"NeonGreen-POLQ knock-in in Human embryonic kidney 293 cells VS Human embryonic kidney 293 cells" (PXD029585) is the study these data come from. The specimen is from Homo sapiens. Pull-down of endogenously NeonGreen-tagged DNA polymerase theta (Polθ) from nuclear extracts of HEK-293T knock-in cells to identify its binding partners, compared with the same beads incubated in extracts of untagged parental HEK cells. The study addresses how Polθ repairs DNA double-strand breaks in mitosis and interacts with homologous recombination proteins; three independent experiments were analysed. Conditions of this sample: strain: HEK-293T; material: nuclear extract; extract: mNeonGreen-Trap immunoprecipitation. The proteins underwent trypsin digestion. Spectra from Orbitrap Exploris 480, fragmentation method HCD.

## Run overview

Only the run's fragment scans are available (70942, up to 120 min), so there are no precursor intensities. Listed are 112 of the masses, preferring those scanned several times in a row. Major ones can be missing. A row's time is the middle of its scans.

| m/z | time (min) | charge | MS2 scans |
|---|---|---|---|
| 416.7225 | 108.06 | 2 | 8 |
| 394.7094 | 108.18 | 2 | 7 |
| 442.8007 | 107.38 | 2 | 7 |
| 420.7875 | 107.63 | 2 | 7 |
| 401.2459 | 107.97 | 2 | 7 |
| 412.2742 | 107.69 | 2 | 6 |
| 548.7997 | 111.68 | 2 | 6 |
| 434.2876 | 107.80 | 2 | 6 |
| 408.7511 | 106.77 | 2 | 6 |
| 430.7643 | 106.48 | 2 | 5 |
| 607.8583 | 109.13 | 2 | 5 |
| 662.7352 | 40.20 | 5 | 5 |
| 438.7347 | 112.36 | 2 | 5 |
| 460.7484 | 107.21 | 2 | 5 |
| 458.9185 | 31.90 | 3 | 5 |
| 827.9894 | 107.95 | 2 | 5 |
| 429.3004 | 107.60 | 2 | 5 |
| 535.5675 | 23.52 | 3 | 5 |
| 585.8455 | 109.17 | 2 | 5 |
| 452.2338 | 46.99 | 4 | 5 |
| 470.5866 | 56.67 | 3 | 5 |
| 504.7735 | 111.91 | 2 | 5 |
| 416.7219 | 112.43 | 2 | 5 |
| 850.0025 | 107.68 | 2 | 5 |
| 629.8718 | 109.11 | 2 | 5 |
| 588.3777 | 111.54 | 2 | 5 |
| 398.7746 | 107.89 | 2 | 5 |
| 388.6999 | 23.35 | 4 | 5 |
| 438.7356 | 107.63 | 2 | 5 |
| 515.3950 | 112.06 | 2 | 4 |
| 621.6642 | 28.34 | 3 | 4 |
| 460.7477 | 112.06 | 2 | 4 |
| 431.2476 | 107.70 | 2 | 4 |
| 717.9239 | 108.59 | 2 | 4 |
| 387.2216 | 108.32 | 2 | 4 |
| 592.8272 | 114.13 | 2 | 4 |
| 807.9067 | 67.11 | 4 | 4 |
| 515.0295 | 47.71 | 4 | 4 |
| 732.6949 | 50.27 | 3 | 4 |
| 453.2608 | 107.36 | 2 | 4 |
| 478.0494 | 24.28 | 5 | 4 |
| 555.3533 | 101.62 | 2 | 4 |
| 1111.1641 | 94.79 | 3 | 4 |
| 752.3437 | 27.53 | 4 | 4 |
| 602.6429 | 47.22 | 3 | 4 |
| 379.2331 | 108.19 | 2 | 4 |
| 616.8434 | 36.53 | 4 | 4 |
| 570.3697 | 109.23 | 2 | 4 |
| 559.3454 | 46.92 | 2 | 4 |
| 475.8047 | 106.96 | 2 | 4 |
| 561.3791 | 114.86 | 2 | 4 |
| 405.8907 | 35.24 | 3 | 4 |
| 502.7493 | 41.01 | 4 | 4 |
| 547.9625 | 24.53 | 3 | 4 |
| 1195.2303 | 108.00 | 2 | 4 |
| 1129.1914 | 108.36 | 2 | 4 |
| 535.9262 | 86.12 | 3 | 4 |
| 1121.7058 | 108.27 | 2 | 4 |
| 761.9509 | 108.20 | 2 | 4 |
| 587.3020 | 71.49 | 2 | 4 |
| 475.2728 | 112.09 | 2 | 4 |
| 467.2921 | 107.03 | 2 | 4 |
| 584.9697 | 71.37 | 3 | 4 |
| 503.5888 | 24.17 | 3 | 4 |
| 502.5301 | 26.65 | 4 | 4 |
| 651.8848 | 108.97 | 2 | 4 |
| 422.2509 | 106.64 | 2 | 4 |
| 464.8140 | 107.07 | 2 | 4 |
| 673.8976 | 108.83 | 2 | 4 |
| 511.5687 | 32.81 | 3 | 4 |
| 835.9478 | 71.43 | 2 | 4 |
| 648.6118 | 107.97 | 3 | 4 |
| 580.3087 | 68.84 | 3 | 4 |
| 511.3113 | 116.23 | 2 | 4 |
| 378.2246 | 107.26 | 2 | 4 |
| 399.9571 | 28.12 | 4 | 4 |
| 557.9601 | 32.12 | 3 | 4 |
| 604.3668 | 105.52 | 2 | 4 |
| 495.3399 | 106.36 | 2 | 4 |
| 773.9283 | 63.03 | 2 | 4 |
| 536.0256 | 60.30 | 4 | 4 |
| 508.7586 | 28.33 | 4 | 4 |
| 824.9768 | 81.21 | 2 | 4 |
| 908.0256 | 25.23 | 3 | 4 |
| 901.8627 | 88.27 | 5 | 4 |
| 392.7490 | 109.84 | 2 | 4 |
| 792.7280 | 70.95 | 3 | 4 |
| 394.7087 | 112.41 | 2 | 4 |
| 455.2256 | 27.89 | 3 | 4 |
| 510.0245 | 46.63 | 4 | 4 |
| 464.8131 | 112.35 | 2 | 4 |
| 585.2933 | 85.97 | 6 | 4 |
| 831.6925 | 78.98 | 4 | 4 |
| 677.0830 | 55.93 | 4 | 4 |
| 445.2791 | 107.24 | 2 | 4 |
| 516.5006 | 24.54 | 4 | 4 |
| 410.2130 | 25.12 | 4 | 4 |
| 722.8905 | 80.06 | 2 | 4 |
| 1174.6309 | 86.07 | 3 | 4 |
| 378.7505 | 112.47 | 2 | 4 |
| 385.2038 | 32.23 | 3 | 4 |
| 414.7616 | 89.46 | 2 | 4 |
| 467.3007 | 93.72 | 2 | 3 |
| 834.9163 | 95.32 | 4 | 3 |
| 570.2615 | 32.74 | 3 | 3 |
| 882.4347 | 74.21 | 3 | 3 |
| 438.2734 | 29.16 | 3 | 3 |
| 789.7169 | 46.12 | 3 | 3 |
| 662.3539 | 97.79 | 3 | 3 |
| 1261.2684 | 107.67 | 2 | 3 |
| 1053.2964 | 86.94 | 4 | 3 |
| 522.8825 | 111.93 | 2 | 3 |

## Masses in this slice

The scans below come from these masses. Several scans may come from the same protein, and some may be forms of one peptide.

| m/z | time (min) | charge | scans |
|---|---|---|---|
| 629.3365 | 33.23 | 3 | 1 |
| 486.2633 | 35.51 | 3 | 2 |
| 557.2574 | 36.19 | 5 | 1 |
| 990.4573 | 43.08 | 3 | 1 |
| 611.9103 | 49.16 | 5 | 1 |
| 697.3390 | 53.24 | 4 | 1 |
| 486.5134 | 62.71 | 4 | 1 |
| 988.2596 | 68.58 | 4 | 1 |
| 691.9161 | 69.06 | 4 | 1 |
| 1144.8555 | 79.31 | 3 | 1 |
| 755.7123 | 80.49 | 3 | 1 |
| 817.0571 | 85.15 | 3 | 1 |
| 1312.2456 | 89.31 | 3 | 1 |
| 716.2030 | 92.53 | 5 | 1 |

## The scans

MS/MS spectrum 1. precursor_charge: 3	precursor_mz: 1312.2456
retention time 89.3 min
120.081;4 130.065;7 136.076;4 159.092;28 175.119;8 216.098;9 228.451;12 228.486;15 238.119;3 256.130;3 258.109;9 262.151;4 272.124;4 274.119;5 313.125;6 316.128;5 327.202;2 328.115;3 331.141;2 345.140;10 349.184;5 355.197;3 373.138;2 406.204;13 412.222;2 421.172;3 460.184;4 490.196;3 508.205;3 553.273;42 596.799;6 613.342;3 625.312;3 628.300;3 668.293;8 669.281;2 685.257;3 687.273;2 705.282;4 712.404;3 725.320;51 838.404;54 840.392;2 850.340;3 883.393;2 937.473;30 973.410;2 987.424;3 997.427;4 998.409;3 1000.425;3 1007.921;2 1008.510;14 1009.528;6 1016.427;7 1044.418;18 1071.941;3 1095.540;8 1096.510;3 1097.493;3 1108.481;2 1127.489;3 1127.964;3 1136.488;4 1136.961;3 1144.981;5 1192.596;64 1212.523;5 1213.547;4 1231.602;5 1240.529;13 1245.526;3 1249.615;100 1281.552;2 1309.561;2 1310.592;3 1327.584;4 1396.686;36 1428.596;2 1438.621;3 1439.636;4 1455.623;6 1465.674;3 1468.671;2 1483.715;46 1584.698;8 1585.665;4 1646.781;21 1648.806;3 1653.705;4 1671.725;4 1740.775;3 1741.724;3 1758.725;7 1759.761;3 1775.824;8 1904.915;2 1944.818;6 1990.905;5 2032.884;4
Peptide call: GSWEQDFGHPVSQESSWSQEYSFGPSAVLGDFGSSR
Posterior probability: 99%
From: SURP and G-patch domain-containing protein 2 (SUGP2, Q8IX01)
Peak identities:
imm. F 120.081
imm. Y 136.076
imm. W 159.092
y1 175.119
int SQ 216.098
int PSA-18 238.119
int PSA 256.130
int EQ 258.109
y2 262.151
int SW 274.119
b3-18 313.125
int WE 316.128
b3 331.141
int SQE 345.140
y3 349.184
int PSAV 355.197
int EQD 373.138
y4 406.204
int PVSQ 412.222
int QEY 421.172
b4 460.184
int ESSW 490.196
int SQEY 508.205
y5 553.273
y12^2 596.799
y13^2 625.312
y6 668.293
b6-18 685.257
y7 725.320
y8 838.404
b7 850.340
y9 937.473
b18-17^2 1007.921
y10 1008.510
b18^2 1016.427
b9 1044.418
b19-17^2 1071.941
y11 1095.540
b20^2 1144.981
y12 1192.596
y13-18 1231.602
b11 1240.529
y13 1249.615
b12-18 1309.561
b12 1327.584
y14 1396.686
b13 1455.623
y15 1483.715
y16 1646.781
b15-18 1653.705
b16-17 1741.724
b16 1758.725
y17 1775.824
b17 1944.818
y19 1990.905

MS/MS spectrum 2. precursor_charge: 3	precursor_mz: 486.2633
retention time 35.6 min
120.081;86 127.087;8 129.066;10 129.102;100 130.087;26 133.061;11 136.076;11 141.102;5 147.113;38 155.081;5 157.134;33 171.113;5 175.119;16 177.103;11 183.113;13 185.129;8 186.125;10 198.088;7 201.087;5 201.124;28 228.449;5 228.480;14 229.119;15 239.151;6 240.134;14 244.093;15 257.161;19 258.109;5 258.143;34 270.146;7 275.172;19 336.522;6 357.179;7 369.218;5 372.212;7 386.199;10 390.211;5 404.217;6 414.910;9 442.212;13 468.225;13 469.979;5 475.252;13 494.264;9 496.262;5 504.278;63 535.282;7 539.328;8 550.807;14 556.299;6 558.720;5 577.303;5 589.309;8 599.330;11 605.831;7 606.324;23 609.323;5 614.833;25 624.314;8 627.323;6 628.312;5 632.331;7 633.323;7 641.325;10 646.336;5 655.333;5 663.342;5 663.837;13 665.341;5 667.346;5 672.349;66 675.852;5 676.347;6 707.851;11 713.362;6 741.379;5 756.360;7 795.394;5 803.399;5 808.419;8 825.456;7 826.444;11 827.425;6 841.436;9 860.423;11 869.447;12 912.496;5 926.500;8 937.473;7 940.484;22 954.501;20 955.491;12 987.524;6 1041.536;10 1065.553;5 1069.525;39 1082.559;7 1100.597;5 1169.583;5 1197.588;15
Peptide call: IDQLNRELAEQK
Posterior probability: 99%
From: MICOS complex subunit MIC60 (IMMT, Q16891)
Peak identities:
y1-18 129.102
y1-17 130.087
y1 147.113
a2 201.124
b2 229.119
y2-18 257.161
y2-17 258.143
y2 275.172
b3 357.179
y3-18 386.199
y3 404.217
y4 475.252
y8^2 494.264
y9^2 550.807
y10-18^2 605.831
y10-17^2 606.324
y10^2 614.833
y11-18^2 663.342
y11-17^2 663.837
y11^2 672.349
b7 869.447
y8 987.524
y9 1100.597

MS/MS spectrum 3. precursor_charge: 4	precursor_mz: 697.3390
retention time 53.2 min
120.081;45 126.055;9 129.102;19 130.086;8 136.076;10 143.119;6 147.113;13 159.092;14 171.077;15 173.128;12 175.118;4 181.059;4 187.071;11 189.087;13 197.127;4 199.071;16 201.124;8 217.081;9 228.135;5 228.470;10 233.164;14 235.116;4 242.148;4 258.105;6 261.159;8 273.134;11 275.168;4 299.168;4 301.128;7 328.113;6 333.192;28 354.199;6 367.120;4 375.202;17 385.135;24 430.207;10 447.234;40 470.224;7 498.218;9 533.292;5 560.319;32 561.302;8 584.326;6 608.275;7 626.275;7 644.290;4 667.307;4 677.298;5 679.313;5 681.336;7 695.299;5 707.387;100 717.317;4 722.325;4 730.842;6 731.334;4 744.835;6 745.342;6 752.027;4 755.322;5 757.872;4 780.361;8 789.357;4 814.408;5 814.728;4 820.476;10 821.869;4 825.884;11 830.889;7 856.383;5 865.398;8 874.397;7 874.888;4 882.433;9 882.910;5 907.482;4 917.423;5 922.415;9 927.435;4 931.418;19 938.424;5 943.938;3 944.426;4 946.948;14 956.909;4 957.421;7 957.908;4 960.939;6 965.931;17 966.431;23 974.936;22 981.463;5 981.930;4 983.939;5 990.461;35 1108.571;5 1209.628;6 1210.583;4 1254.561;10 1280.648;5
Peptide call: ESEGLQEQKENPHATSNSIFINWK
Posterior probability: 99%
From: Testis-expressed protein 10 (TEX10, Q9NXF1)
Peak identities:
imm. F 120.081
y1-18 129.102
y1-17 130.086
y1 147.113
imm. W 159.092
int SI-28 173.128
int EG 187.071
a2 189.087
b2-18 199.071
int SI 201.124
b2 217.081
int IN 228.135
int IF-28 233.164
int LQ 242.148
int IF 261.159
int NW-28 273.134
int NW 301.128
b3-18 328.113
y2 333.192
y5^2 354.199
int FIN 375.202
b4-18 385.135
y3-17 430.207
y3 447.234
b5-18 498.218
y4 560.319
int PHATSN 608.275
b6-18 626.275
b6 644.290
y5 707.387
b13-18^2 744.835
b13-17^2 745.342
b7-18 755.322
b14-18^2 780.361
b14^2 789.357
y21^3 814.408
y6 820.476
b15-18^2 830.889
b16-18^2 874.397
b16-17^2 874.888
b17-18^2 931.418
b18-18^2 974.936
b18^2 983.939
y9 1108.571
y10 1209.628
b11-18 1254.561
y11 1280.648

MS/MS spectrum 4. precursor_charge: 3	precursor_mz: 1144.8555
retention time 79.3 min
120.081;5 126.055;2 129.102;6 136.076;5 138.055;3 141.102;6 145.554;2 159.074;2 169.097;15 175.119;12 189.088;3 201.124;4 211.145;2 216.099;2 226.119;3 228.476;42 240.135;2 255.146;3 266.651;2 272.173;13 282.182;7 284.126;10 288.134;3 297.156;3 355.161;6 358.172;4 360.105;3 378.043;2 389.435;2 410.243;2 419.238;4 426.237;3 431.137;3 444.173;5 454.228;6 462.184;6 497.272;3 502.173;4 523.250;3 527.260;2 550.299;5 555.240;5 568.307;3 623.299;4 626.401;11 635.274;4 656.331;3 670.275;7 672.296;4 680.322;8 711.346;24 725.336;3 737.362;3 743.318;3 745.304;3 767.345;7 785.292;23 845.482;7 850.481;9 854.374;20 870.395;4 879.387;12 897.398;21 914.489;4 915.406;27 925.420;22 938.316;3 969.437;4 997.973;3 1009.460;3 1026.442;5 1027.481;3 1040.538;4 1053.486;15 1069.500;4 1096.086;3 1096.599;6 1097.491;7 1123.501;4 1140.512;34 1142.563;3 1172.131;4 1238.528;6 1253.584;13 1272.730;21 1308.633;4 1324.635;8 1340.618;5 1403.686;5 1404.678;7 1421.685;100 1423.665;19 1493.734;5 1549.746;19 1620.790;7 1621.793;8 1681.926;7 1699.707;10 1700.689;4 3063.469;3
Peptide call: SEGSTPADGLPGEAAEDDLAGAPALSQASSGTCFPR
Posterior probability: 99%
From: SURP and G-patch domain-containing protein 2 (SUGP2, Q8IX01)
Peak identities:
imm. F 120.081
int PA-28 141.102
int PA 169.097
y1 175.119
a2 189.088
int LS 201.124
int LP 211.145
int SQ 216.099
int GAP 226.119
int APA 240.135
y2-17 255.146
y2 272.173
int PAL 282.182
int PAD 284.126
int AGAP 297.156
int PGEA 355.161
int EDD 360.105
y3 419.238
b5-18 444.173
int PADGL 454.228
b5 462.184
int PALSQ 497.272
int PGEAAE 555.240
int PALSQA 568.307
y5 623.299
y6 680.322
y14^2 711.346
b8 745.304
y7 767.345
y8 854.374
b10-18 897.398
b10 915.406
y9 925.420
y10 1053.486
b12 1069.500
y11-17 1123.501
y11 1140.512
y12 1253.584
y13 1324.635
b15 1340.618
y14-18 1403.686
y14-17 1404.678
y14 1421.685
y16 1549.746
y17 1620.790
y17 isotope 1621.793
b18 1699.707

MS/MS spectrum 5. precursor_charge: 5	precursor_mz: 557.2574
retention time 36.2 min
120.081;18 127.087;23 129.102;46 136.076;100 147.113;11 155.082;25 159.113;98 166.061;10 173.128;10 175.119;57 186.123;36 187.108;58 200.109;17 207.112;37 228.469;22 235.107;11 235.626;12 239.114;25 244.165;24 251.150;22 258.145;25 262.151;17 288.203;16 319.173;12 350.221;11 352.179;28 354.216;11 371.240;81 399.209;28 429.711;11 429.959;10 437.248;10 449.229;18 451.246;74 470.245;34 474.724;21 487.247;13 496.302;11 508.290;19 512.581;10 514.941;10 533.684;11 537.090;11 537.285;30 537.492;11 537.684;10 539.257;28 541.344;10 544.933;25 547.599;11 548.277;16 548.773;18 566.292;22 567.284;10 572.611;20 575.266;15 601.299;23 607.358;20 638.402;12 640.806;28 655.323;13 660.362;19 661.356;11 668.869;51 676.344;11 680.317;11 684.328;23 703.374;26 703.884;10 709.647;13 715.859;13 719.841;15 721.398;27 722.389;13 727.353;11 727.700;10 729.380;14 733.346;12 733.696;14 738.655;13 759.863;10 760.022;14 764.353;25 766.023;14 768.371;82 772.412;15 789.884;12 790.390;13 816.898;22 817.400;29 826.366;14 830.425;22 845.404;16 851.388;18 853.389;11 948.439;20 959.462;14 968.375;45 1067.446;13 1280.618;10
Peptide call: SRAEMYDDVHSDGRYSLSGSVAHSR
Posterior probability: 90%
From: SURP and G-patch domain-containing protein 2 (SUGP2, Q8IX01)
Peak identities:
imm. Y 136.076
y1 175.119
y3^2 200.109
y4^2 235.626
y2 262.151
y3 399.209
y4 470.245
y16^3 572.611
b5 575.266
b19^3 709.647
b20^3 738.655
y15^2 789.884
y15^2 isotope 790.390
b8 968.375
b9 1067.446
Further peaks fit a co-eluting peptide: SVAYNGPPASPSHETGAFAHAR/4 at m/z 556.77, with b2 187.108, b3 258.145, y7 729.380, y8 830.425, y12 1280.618

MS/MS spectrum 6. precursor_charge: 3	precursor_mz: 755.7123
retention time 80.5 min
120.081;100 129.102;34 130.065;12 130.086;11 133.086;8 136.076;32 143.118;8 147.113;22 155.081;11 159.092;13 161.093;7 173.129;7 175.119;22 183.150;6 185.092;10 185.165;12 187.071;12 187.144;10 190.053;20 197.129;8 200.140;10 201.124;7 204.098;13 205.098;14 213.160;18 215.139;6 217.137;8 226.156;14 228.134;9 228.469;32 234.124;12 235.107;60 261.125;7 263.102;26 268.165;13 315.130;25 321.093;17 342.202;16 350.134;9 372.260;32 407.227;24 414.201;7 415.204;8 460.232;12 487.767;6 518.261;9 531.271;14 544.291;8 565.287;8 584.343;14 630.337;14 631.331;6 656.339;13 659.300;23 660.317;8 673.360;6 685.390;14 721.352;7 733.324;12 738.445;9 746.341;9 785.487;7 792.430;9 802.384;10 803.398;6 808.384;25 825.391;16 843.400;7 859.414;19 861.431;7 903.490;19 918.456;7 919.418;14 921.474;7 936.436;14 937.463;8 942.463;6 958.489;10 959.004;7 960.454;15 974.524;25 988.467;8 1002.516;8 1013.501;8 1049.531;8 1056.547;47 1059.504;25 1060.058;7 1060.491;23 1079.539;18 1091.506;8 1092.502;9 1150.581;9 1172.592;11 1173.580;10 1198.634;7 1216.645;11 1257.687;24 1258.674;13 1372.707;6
Peptide call: DFSPGLFEDPSVAFATPDPKK
Posterior probability: 90%
From: Retinoic acid-induced protein 1 (RAI1, Q7Z5J4)
Peak identities:
imm. F 120.081
y1-18 129.102
y1-17 130.086
y1 147.113
a2 235.107
b2 263.102
int PGL 268.165
b3 350.134
y3 372.260
y9^2 487.767
y5 584.343
int PGLFED 659.300
y6 685.390
b7-18 746.341
y8 903.490
y18^2 958.489
y9 974.524
y12 1257.687
y13 1372.707
Further peaks fit a co-eluting peptide: FGLNIDRWLTIQSGEQPYK/3 at m/z 755.73, with b2 205.098, y3 407.227, y6 721.352, y7 808.384, y8 936.436, b8 1002.516, b10 1216.645

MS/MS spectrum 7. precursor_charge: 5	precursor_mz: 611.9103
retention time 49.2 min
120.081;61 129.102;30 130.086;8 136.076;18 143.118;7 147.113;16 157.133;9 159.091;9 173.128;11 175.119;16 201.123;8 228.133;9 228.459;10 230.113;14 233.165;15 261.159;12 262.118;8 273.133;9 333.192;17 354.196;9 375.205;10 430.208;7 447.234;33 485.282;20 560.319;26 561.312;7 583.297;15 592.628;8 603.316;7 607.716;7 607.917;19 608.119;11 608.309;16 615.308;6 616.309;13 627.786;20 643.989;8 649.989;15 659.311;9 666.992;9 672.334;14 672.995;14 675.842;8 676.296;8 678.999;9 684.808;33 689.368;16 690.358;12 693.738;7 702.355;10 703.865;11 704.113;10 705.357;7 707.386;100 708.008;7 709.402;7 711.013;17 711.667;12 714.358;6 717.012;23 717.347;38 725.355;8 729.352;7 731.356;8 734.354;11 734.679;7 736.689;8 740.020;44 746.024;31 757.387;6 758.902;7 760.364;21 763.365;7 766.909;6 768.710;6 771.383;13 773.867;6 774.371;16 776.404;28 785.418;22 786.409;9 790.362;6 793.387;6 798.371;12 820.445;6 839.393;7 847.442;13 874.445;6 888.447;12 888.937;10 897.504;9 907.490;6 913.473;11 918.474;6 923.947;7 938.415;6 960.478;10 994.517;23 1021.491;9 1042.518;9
Against scan 3, this peptide measures about 269.19 Da heavier. The peaks in common include scan 3's y1, y2, y3, y4, y5 and y5^2. Moved by the same mass, divided by the ion's charge: scan 3's b6 to 913.473 (b8 here), b14^2 to 923.947 (b16^2 here).
Peptide call: LRESEGLQEQKENPHATSNSIFINWK
Posterior probability: 99%
From: Testis-expressed protein 10 (TEX10, Q9NXF1)
Peak identities:
imm. F 120.081
y1-18 129.102
y1-17 130.086
y1 147.113
imm. W 159.091
y2 333.192
y5^2 354.196
int FIN 375.205
y3-17 430.208
y3 447.234
y4 560.319
b15^3 592.628
precursor-18^5 608.309
b5 615.308
b16^3 616.309
b17^3 649.989
b6 672.334
b18^3 678.999
y5-17 690.358
b12-18^2 705.357
y5 707.386
b12^2 714.358
b19^3 717.012
b19^3 isotope 717.347
b20^3 746.024
b13^2 771.383
b7 785.418
b15^2 888.447
y7 907.490
b8 913.473
b16^2 923.947
b9 1042.518

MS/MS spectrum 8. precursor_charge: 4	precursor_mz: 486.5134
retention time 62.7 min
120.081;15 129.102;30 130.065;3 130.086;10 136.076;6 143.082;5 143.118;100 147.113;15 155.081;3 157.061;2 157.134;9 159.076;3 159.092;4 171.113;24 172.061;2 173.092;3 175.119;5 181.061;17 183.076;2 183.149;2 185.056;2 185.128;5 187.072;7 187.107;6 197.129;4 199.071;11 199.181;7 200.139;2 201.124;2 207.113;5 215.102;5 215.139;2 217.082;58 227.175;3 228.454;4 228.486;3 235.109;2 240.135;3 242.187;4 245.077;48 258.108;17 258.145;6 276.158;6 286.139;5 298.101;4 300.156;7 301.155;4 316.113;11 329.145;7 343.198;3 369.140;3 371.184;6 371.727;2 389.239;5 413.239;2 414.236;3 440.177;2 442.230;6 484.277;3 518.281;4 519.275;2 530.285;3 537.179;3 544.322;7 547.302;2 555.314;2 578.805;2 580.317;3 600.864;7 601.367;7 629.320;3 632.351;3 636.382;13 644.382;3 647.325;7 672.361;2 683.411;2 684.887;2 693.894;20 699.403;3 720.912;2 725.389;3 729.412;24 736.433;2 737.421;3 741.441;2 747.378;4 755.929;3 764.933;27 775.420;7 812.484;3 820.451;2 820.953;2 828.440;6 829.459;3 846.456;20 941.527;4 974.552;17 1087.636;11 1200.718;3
Peptide call: AVDEAADALLKAKEELEK
Posterior probability: 99%
From: MICOS complex subunit MIC60 (IMMT, Q16891)
Peak identities:
y1-18 129.102
y1-17 130.086
int AA 143.082
a2 143.118
y1 147.113
int AL-28 157.134
int AD-28 159.076
b2 171.113
int AL 185.128
int AD 187.072
int VD-28 187.107
int LL-28 199.181
int KA 200.139
int VD 215.102
int DE-28 217.082
int LL 227.175
int LK 242.187
int DE 245.077
int AAD 258.108
a3 258.145
y2 276.158
b3 286.139
int DEA-18 298.101
int DAL 300.156
int DEA 316.113
int AADA 329.145
y3 389.239
int DALL 413.239
y4 518.281
y9^2 544.322
y10^2 600.864
y10^2 isotope 601.367
y5-18 629.320
y11^2 636.382
y5 647.325
y12-18^2 684.887
y12^2 693.894
y13^2 729.412
y14-18^2 755.929
y14^2 764.933
y6 775.420
y15-18^2 820.451
y15-18^2 isotope 820.953
y7-18 828.440
y15^2 829.459
y7 846.456
y8 974.552
y9 1087.636
y10 1200.718

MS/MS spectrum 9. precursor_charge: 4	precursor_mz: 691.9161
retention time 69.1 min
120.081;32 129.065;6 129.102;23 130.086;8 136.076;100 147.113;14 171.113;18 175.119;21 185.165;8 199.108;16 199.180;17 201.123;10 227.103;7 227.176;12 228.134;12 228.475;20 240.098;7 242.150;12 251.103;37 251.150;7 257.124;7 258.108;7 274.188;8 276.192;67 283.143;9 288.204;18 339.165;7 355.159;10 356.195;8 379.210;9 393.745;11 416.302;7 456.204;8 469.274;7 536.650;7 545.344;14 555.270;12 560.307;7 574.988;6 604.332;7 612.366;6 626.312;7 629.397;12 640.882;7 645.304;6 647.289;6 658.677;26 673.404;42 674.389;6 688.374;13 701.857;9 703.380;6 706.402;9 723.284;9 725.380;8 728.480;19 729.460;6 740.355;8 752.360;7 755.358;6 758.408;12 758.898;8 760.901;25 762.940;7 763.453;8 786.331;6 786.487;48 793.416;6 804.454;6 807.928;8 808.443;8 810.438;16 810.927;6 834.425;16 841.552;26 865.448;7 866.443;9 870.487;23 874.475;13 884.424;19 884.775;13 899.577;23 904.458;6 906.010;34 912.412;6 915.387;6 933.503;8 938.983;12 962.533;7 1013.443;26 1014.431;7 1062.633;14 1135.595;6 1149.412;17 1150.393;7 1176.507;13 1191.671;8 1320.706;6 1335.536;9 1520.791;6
Peptide call: LLLQHAPLRTHMLTNAILVQQIIK
Posterior probability: 90%
From: Testis-expressed protein 10 (TEX10, Q9NXF1)
Peak identities:
y1-18 129.102
y1-17 130.086
y1 147.113
a2 199.180
b2 227.176
b16^3 604.332
y5-17 612.366
y5 629.397
b11^2 640.882
b12^2 706.402
y6 728.480
b13^2 762.940
b14-18^2 804.454
y7 841.552
b15^2 870.487
b16^2 906.010
b17^2 962.533
Further peaks fit a co-eluting peptide: TPEQVAEEEYLLQELRK/3 at m/z 692.36, with b2 199.108, b6 626.312, b7 755.358, y6 786.487, b9 1013.443, y8 1062.633, b10 1176.507, y9 1191.671, y10 1320.706, y12 1520.791

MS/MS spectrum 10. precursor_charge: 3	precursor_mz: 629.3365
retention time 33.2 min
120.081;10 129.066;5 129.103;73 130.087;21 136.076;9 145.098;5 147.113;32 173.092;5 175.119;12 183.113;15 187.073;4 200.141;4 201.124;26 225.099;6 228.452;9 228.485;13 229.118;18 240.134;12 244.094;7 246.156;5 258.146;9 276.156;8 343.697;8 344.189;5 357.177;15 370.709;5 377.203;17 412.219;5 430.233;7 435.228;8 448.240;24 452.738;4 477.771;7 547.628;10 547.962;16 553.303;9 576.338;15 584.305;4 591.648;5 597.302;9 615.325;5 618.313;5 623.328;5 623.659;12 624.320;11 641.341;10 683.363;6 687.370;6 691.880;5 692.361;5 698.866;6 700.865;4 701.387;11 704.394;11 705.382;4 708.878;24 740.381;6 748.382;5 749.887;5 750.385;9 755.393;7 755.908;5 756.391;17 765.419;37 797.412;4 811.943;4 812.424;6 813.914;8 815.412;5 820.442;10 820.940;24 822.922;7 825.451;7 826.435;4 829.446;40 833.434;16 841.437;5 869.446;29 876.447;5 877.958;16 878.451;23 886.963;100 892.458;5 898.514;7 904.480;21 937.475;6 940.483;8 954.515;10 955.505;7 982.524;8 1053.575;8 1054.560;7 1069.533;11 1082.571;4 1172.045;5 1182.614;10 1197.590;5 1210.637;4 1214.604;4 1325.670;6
Compared with scan 2, this peptide measures about 429.22 Da heavier. Shared peaks include that scan's b2, b3, b7 and y1. Shifted by that mass, divided by the ion's charge: that scan's y2 to 704.394 (y6 here), y3 to 833.434 (y7 here), y4 to 904.480 (y8 here), y8^2 to 708.878 (y12^2 here), y9^2 to 765.419 (y13^2 here).
Peptide call: IDQLNRELAEQKATEK
Posterior probability: 99%
From: MICOS complex subunit MIC60 (IMMT, Q16891)
Peak identities:
y1-18 129.103
y1-17 130.087
int AT-28 145.098
y1 147.113
int AT 173.092
int KA 200.141
a2 201.124
b2 229.118
int DQ 244.094
y2-18 258.146
y2 276.156
y6-18^2 343.697
y6-17^2 344.189
b3 357.177
b6^2 370.709
y3 377.203
y4-18 430.233
b7^2 435.228
y4 448.240
y8^2 452.738
y14^3 553.303
y5 576.338
b5 584.305
precursor-18^3 623.328
precursor-17^3 623.659
y6-17 687.370
y6 704.394
y12^2 708.878
b13^2 755.393
y13^2 765.419
b14-17^2 797.412
y14-18^2 820.442
y14-17^2 820.940
y14^2 829.446
y7 833.434
b7 869.446
y15-18^2 877.958
y15-17^2 878.451
y15^2 886.963
y8 904.480
b8 982.524
b9 1053.575
b10 1182.614

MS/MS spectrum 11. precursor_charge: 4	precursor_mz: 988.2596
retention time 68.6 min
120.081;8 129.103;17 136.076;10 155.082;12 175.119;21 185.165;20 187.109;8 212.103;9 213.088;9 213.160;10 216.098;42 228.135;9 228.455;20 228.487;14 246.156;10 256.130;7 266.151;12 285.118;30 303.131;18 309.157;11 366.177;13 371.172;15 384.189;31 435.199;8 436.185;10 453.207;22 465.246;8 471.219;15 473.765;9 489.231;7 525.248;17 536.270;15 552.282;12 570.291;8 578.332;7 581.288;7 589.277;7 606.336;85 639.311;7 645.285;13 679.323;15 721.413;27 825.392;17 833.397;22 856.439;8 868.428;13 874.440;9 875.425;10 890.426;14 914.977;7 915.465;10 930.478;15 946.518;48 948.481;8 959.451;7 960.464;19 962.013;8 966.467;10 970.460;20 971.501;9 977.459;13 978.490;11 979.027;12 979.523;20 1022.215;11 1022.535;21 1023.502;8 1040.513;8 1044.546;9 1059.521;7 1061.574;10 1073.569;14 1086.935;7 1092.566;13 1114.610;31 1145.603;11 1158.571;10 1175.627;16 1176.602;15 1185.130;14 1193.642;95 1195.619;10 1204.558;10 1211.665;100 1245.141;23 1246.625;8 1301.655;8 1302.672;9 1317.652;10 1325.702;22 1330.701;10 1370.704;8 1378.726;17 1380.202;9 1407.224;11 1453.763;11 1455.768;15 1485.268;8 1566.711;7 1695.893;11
Peptide call: SQSVSVSGPGPGPGPGLCPGPNVLLNQQNPPAPQPQHLAR
Posterior probability: 99%
From: Cleavage stimulation factor subunit 2 tau variant (CSTF2T, Q9H0L4)
Peak identities:
int GP 155.082
y1 175.119
int VL-28 185.165
int SV 187.109
int PN 212.103
int VL 213.160
b2 216.098
int LN 228.135
y2 246.156
int PPA 266.151
b3-18 285.118
b3 303.131
int NPP 309.157
int PGPN 366.177
int PGLC 371.172
b4-18 384.189
y8-17^2 465.246
b5-18 471.219
y8^2 473.765
b5 489.231
int PGPGLC 525.248
b6-18 570.291
int PGPNVL 578.332
y11^2 606.336
y6 721.413
b10-18 868.428
y8 946.518
b11-17 966.467
y30^3 1022.215
b12 1040.513
y32^3 1073.569
y33^3 1092.566
y10 1114.610
y22-17^2 1185.130
y22^2 1193.642
y11 1211.665
y23^2 1245.141
y12 1325.702
y26^2 1378.726
y27^2 1407.224
y13 1453.763
y28^2 1455.768
y15 1695.893

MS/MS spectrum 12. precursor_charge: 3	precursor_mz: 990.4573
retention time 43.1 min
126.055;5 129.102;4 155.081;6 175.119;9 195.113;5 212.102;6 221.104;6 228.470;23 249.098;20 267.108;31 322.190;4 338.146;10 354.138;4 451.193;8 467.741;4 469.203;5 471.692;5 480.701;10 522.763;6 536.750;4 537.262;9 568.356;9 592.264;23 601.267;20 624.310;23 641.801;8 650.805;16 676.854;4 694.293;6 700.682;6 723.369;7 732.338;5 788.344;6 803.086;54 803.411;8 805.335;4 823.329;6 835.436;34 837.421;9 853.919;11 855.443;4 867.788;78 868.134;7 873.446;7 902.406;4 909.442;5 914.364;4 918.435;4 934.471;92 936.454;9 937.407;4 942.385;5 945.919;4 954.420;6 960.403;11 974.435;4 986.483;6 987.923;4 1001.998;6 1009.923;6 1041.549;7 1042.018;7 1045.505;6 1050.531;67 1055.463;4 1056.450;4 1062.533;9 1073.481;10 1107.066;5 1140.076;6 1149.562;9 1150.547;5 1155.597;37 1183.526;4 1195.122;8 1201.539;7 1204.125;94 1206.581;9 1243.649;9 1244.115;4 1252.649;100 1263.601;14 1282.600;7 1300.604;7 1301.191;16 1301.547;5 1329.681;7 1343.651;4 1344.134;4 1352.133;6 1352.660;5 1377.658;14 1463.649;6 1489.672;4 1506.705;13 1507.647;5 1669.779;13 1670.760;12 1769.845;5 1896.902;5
Peptide call: EHANDQQHIQVYENGGSQPNVSSQFR
Posterior probability: 99%
From: Testis-expressed protein 10 (TEX10, Q9NXF1)
Peak identities:
y1 175.119
b2-18 249.098
b2 267.108
y2 322.190
b3 338.146
y8^2 467.741
b8-18^2 471.692
b8^2 480.701
y9-18^2 522.763
b10-18^2 592.264
b10^2 601.267
y5 624.310
b11-18^2 641.801
b11^2 650.805
y6 723.369
b12^2 732.338
b13-17^2 788.344
b7-18 805.335
b7 823.329
y7 837.421
y8 934.471
b8-18 942.385
b17-17^2 945.919
b17^2 954.420
b8 960.403
b18-17^2 1009.923
y9-17 1045.505
b9-18 1055.463
b9-17 1056.450
y9 1062.533
b9 1073.481
y10 1149.562
b10-18 1183.526
b10 1201.539
y11 1206.581
y12 1263.601
b11-18 1282.600
b11 1300.604
y24^2 1352.133
y13 1377.658
b12 1463.649
y14-17 1489.672
y14 1506.705
y15 1669.779
y17 1896.902

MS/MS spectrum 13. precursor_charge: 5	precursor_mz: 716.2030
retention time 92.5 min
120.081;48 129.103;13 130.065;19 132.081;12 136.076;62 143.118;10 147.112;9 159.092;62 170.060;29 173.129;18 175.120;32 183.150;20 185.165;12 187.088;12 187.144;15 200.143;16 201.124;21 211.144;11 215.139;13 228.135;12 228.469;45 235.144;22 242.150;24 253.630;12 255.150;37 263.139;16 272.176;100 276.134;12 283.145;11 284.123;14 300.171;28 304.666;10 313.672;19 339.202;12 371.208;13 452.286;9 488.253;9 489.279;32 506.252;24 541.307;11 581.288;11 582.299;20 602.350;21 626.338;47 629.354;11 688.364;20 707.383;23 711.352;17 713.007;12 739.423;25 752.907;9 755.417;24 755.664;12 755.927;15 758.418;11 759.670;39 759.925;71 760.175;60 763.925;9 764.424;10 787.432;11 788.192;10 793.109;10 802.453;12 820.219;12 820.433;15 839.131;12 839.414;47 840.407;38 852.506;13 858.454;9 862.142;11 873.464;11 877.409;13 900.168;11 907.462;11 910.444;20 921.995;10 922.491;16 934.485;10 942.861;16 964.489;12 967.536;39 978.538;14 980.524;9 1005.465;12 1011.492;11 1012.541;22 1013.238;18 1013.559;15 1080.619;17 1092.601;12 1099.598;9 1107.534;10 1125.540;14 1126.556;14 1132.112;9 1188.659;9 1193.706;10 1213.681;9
Peptide call: WLAGLPLQLAHLGSRNPELSTQLIDIIHTAAAR as its M+1 isotope
Posterior probability: 90%
From: Testis-expressed protein 10 (TEX10, Q9NXF1)
Peak identities:
imm. W 159.092
y1 175.120
int LAG 242.150
a2 272.176
b2 300.171
y6-18^2 304.666
y6^2 313.672
int PLQ 339.202
b3 371.208
int LPLQ 452.286
y5 489.279
b5 541.307
y6 626.338
y7 739.423
y14^2 755.417
y8 852.506
y24^3 862.142
y9 967.536
y10 1080.619
y21^2 1132.112
y22^2 1188.659
y11 1193.706

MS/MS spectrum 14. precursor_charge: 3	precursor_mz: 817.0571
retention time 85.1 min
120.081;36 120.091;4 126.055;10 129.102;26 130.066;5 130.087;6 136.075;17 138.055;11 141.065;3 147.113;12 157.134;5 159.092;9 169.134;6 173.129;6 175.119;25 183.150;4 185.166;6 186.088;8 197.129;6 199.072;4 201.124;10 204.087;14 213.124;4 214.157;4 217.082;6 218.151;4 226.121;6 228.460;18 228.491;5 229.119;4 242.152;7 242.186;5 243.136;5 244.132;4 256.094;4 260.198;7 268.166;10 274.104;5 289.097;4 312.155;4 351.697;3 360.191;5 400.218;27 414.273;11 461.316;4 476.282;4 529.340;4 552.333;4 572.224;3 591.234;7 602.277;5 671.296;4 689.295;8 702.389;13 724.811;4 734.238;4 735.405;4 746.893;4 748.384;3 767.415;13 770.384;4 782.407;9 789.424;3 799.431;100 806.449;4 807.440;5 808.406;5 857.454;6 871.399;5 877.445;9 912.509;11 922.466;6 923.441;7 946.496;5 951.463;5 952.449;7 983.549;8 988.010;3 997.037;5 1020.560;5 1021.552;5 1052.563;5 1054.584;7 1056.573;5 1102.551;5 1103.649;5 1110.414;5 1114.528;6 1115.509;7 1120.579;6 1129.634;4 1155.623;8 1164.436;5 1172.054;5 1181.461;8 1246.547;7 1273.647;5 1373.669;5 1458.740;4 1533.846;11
Peptide call: ANCSDNEFTQALTAAIPPESLTR
Posterior probability: 99%
From: MICOS complex subunit MIC60 (IMMT, Q16891)
Peak identities:
imm. F 120.081
y1 175.119
b2 186.088
b3 289.097
y6^2 351.697
y7^2 400.218
y4 476.282
y6 702.389
b7 734.238
y7-17 782.407
y7 799.431
y8 912.509
y9 983.549
y10 1054.584
b10 1110.414
y11 1155.623
b11-17 1164.436
b11 1181.461

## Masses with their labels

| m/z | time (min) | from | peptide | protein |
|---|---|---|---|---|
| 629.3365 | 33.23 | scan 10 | IDQLNRELAEQKATEK | IMMT |
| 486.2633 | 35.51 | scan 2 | IDQLNRELAEQK | IMMT |
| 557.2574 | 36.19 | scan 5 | SRAEMYDDVHSDGRYSLSGSVAHSR | SUGP2 |
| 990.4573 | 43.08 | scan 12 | EHANDQQHIQVYENGGSQPNVSSQFR | TEX10 |
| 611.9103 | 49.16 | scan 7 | LRESEGLQEQKENPHATSNSIFINWK | TEX10 |
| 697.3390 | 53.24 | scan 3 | ESEGLQEQKENPHATSNSIFINWK | TEX10 |
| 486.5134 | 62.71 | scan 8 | AVDEAADALLKAKEELEK | IMMT |
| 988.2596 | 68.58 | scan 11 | SQSVSVSGPGPGPGPGLCPGPNVLLNQQNPPAPQPQHLAR | CSTF2T |
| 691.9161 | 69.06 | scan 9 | LLLQHAPLRTHMLTNAILVQQIIK | TEX10 |
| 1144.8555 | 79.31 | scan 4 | SEGSTPADGLPGEAAEDDLAGAPALSQASSGTCFPR | SUGP2 |
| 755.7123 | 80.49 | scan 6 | DFSPGLFEDPSVAFATPDPKK | RAI1 |
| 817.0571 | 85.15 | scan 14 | ANCSDNEFTQALTAAIPPESLTR | IMMT |
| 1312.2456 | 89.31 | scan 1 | GSWEQDFGHPVSQESSWSQEYSFGPSAVLGDFGSSR | SUGP2 |
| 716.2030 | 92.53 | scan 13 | WLAGLPLQLAHLGSRNPELSTQLIDIIHTAAAR as its M+1 isotope | TEX10 |

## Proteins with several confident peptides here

- Scans 1, 4 and 5: 3 peptides of SURP and G-patch domain-containing protein 2 (SUGP2, Q8IX01). These scans cover residues 49-73, 142-177 and 915-950 of its 1082 residues.
- Scans 2, 8, 10 and 14: 4 peptides of MICOS complex subunit MIC60 (IMMT, Q16891). These scans cover residues 287-304, 412-427 and 601-623 of its 758 residues.
- Scans 3, 7, 9, 12 and 13: 5 peptides of Testis-expressed protein 10 (TEX10, Q9NXF1). These scans cover residues 245-296, 551-583 and 866-889 of its 929 residues.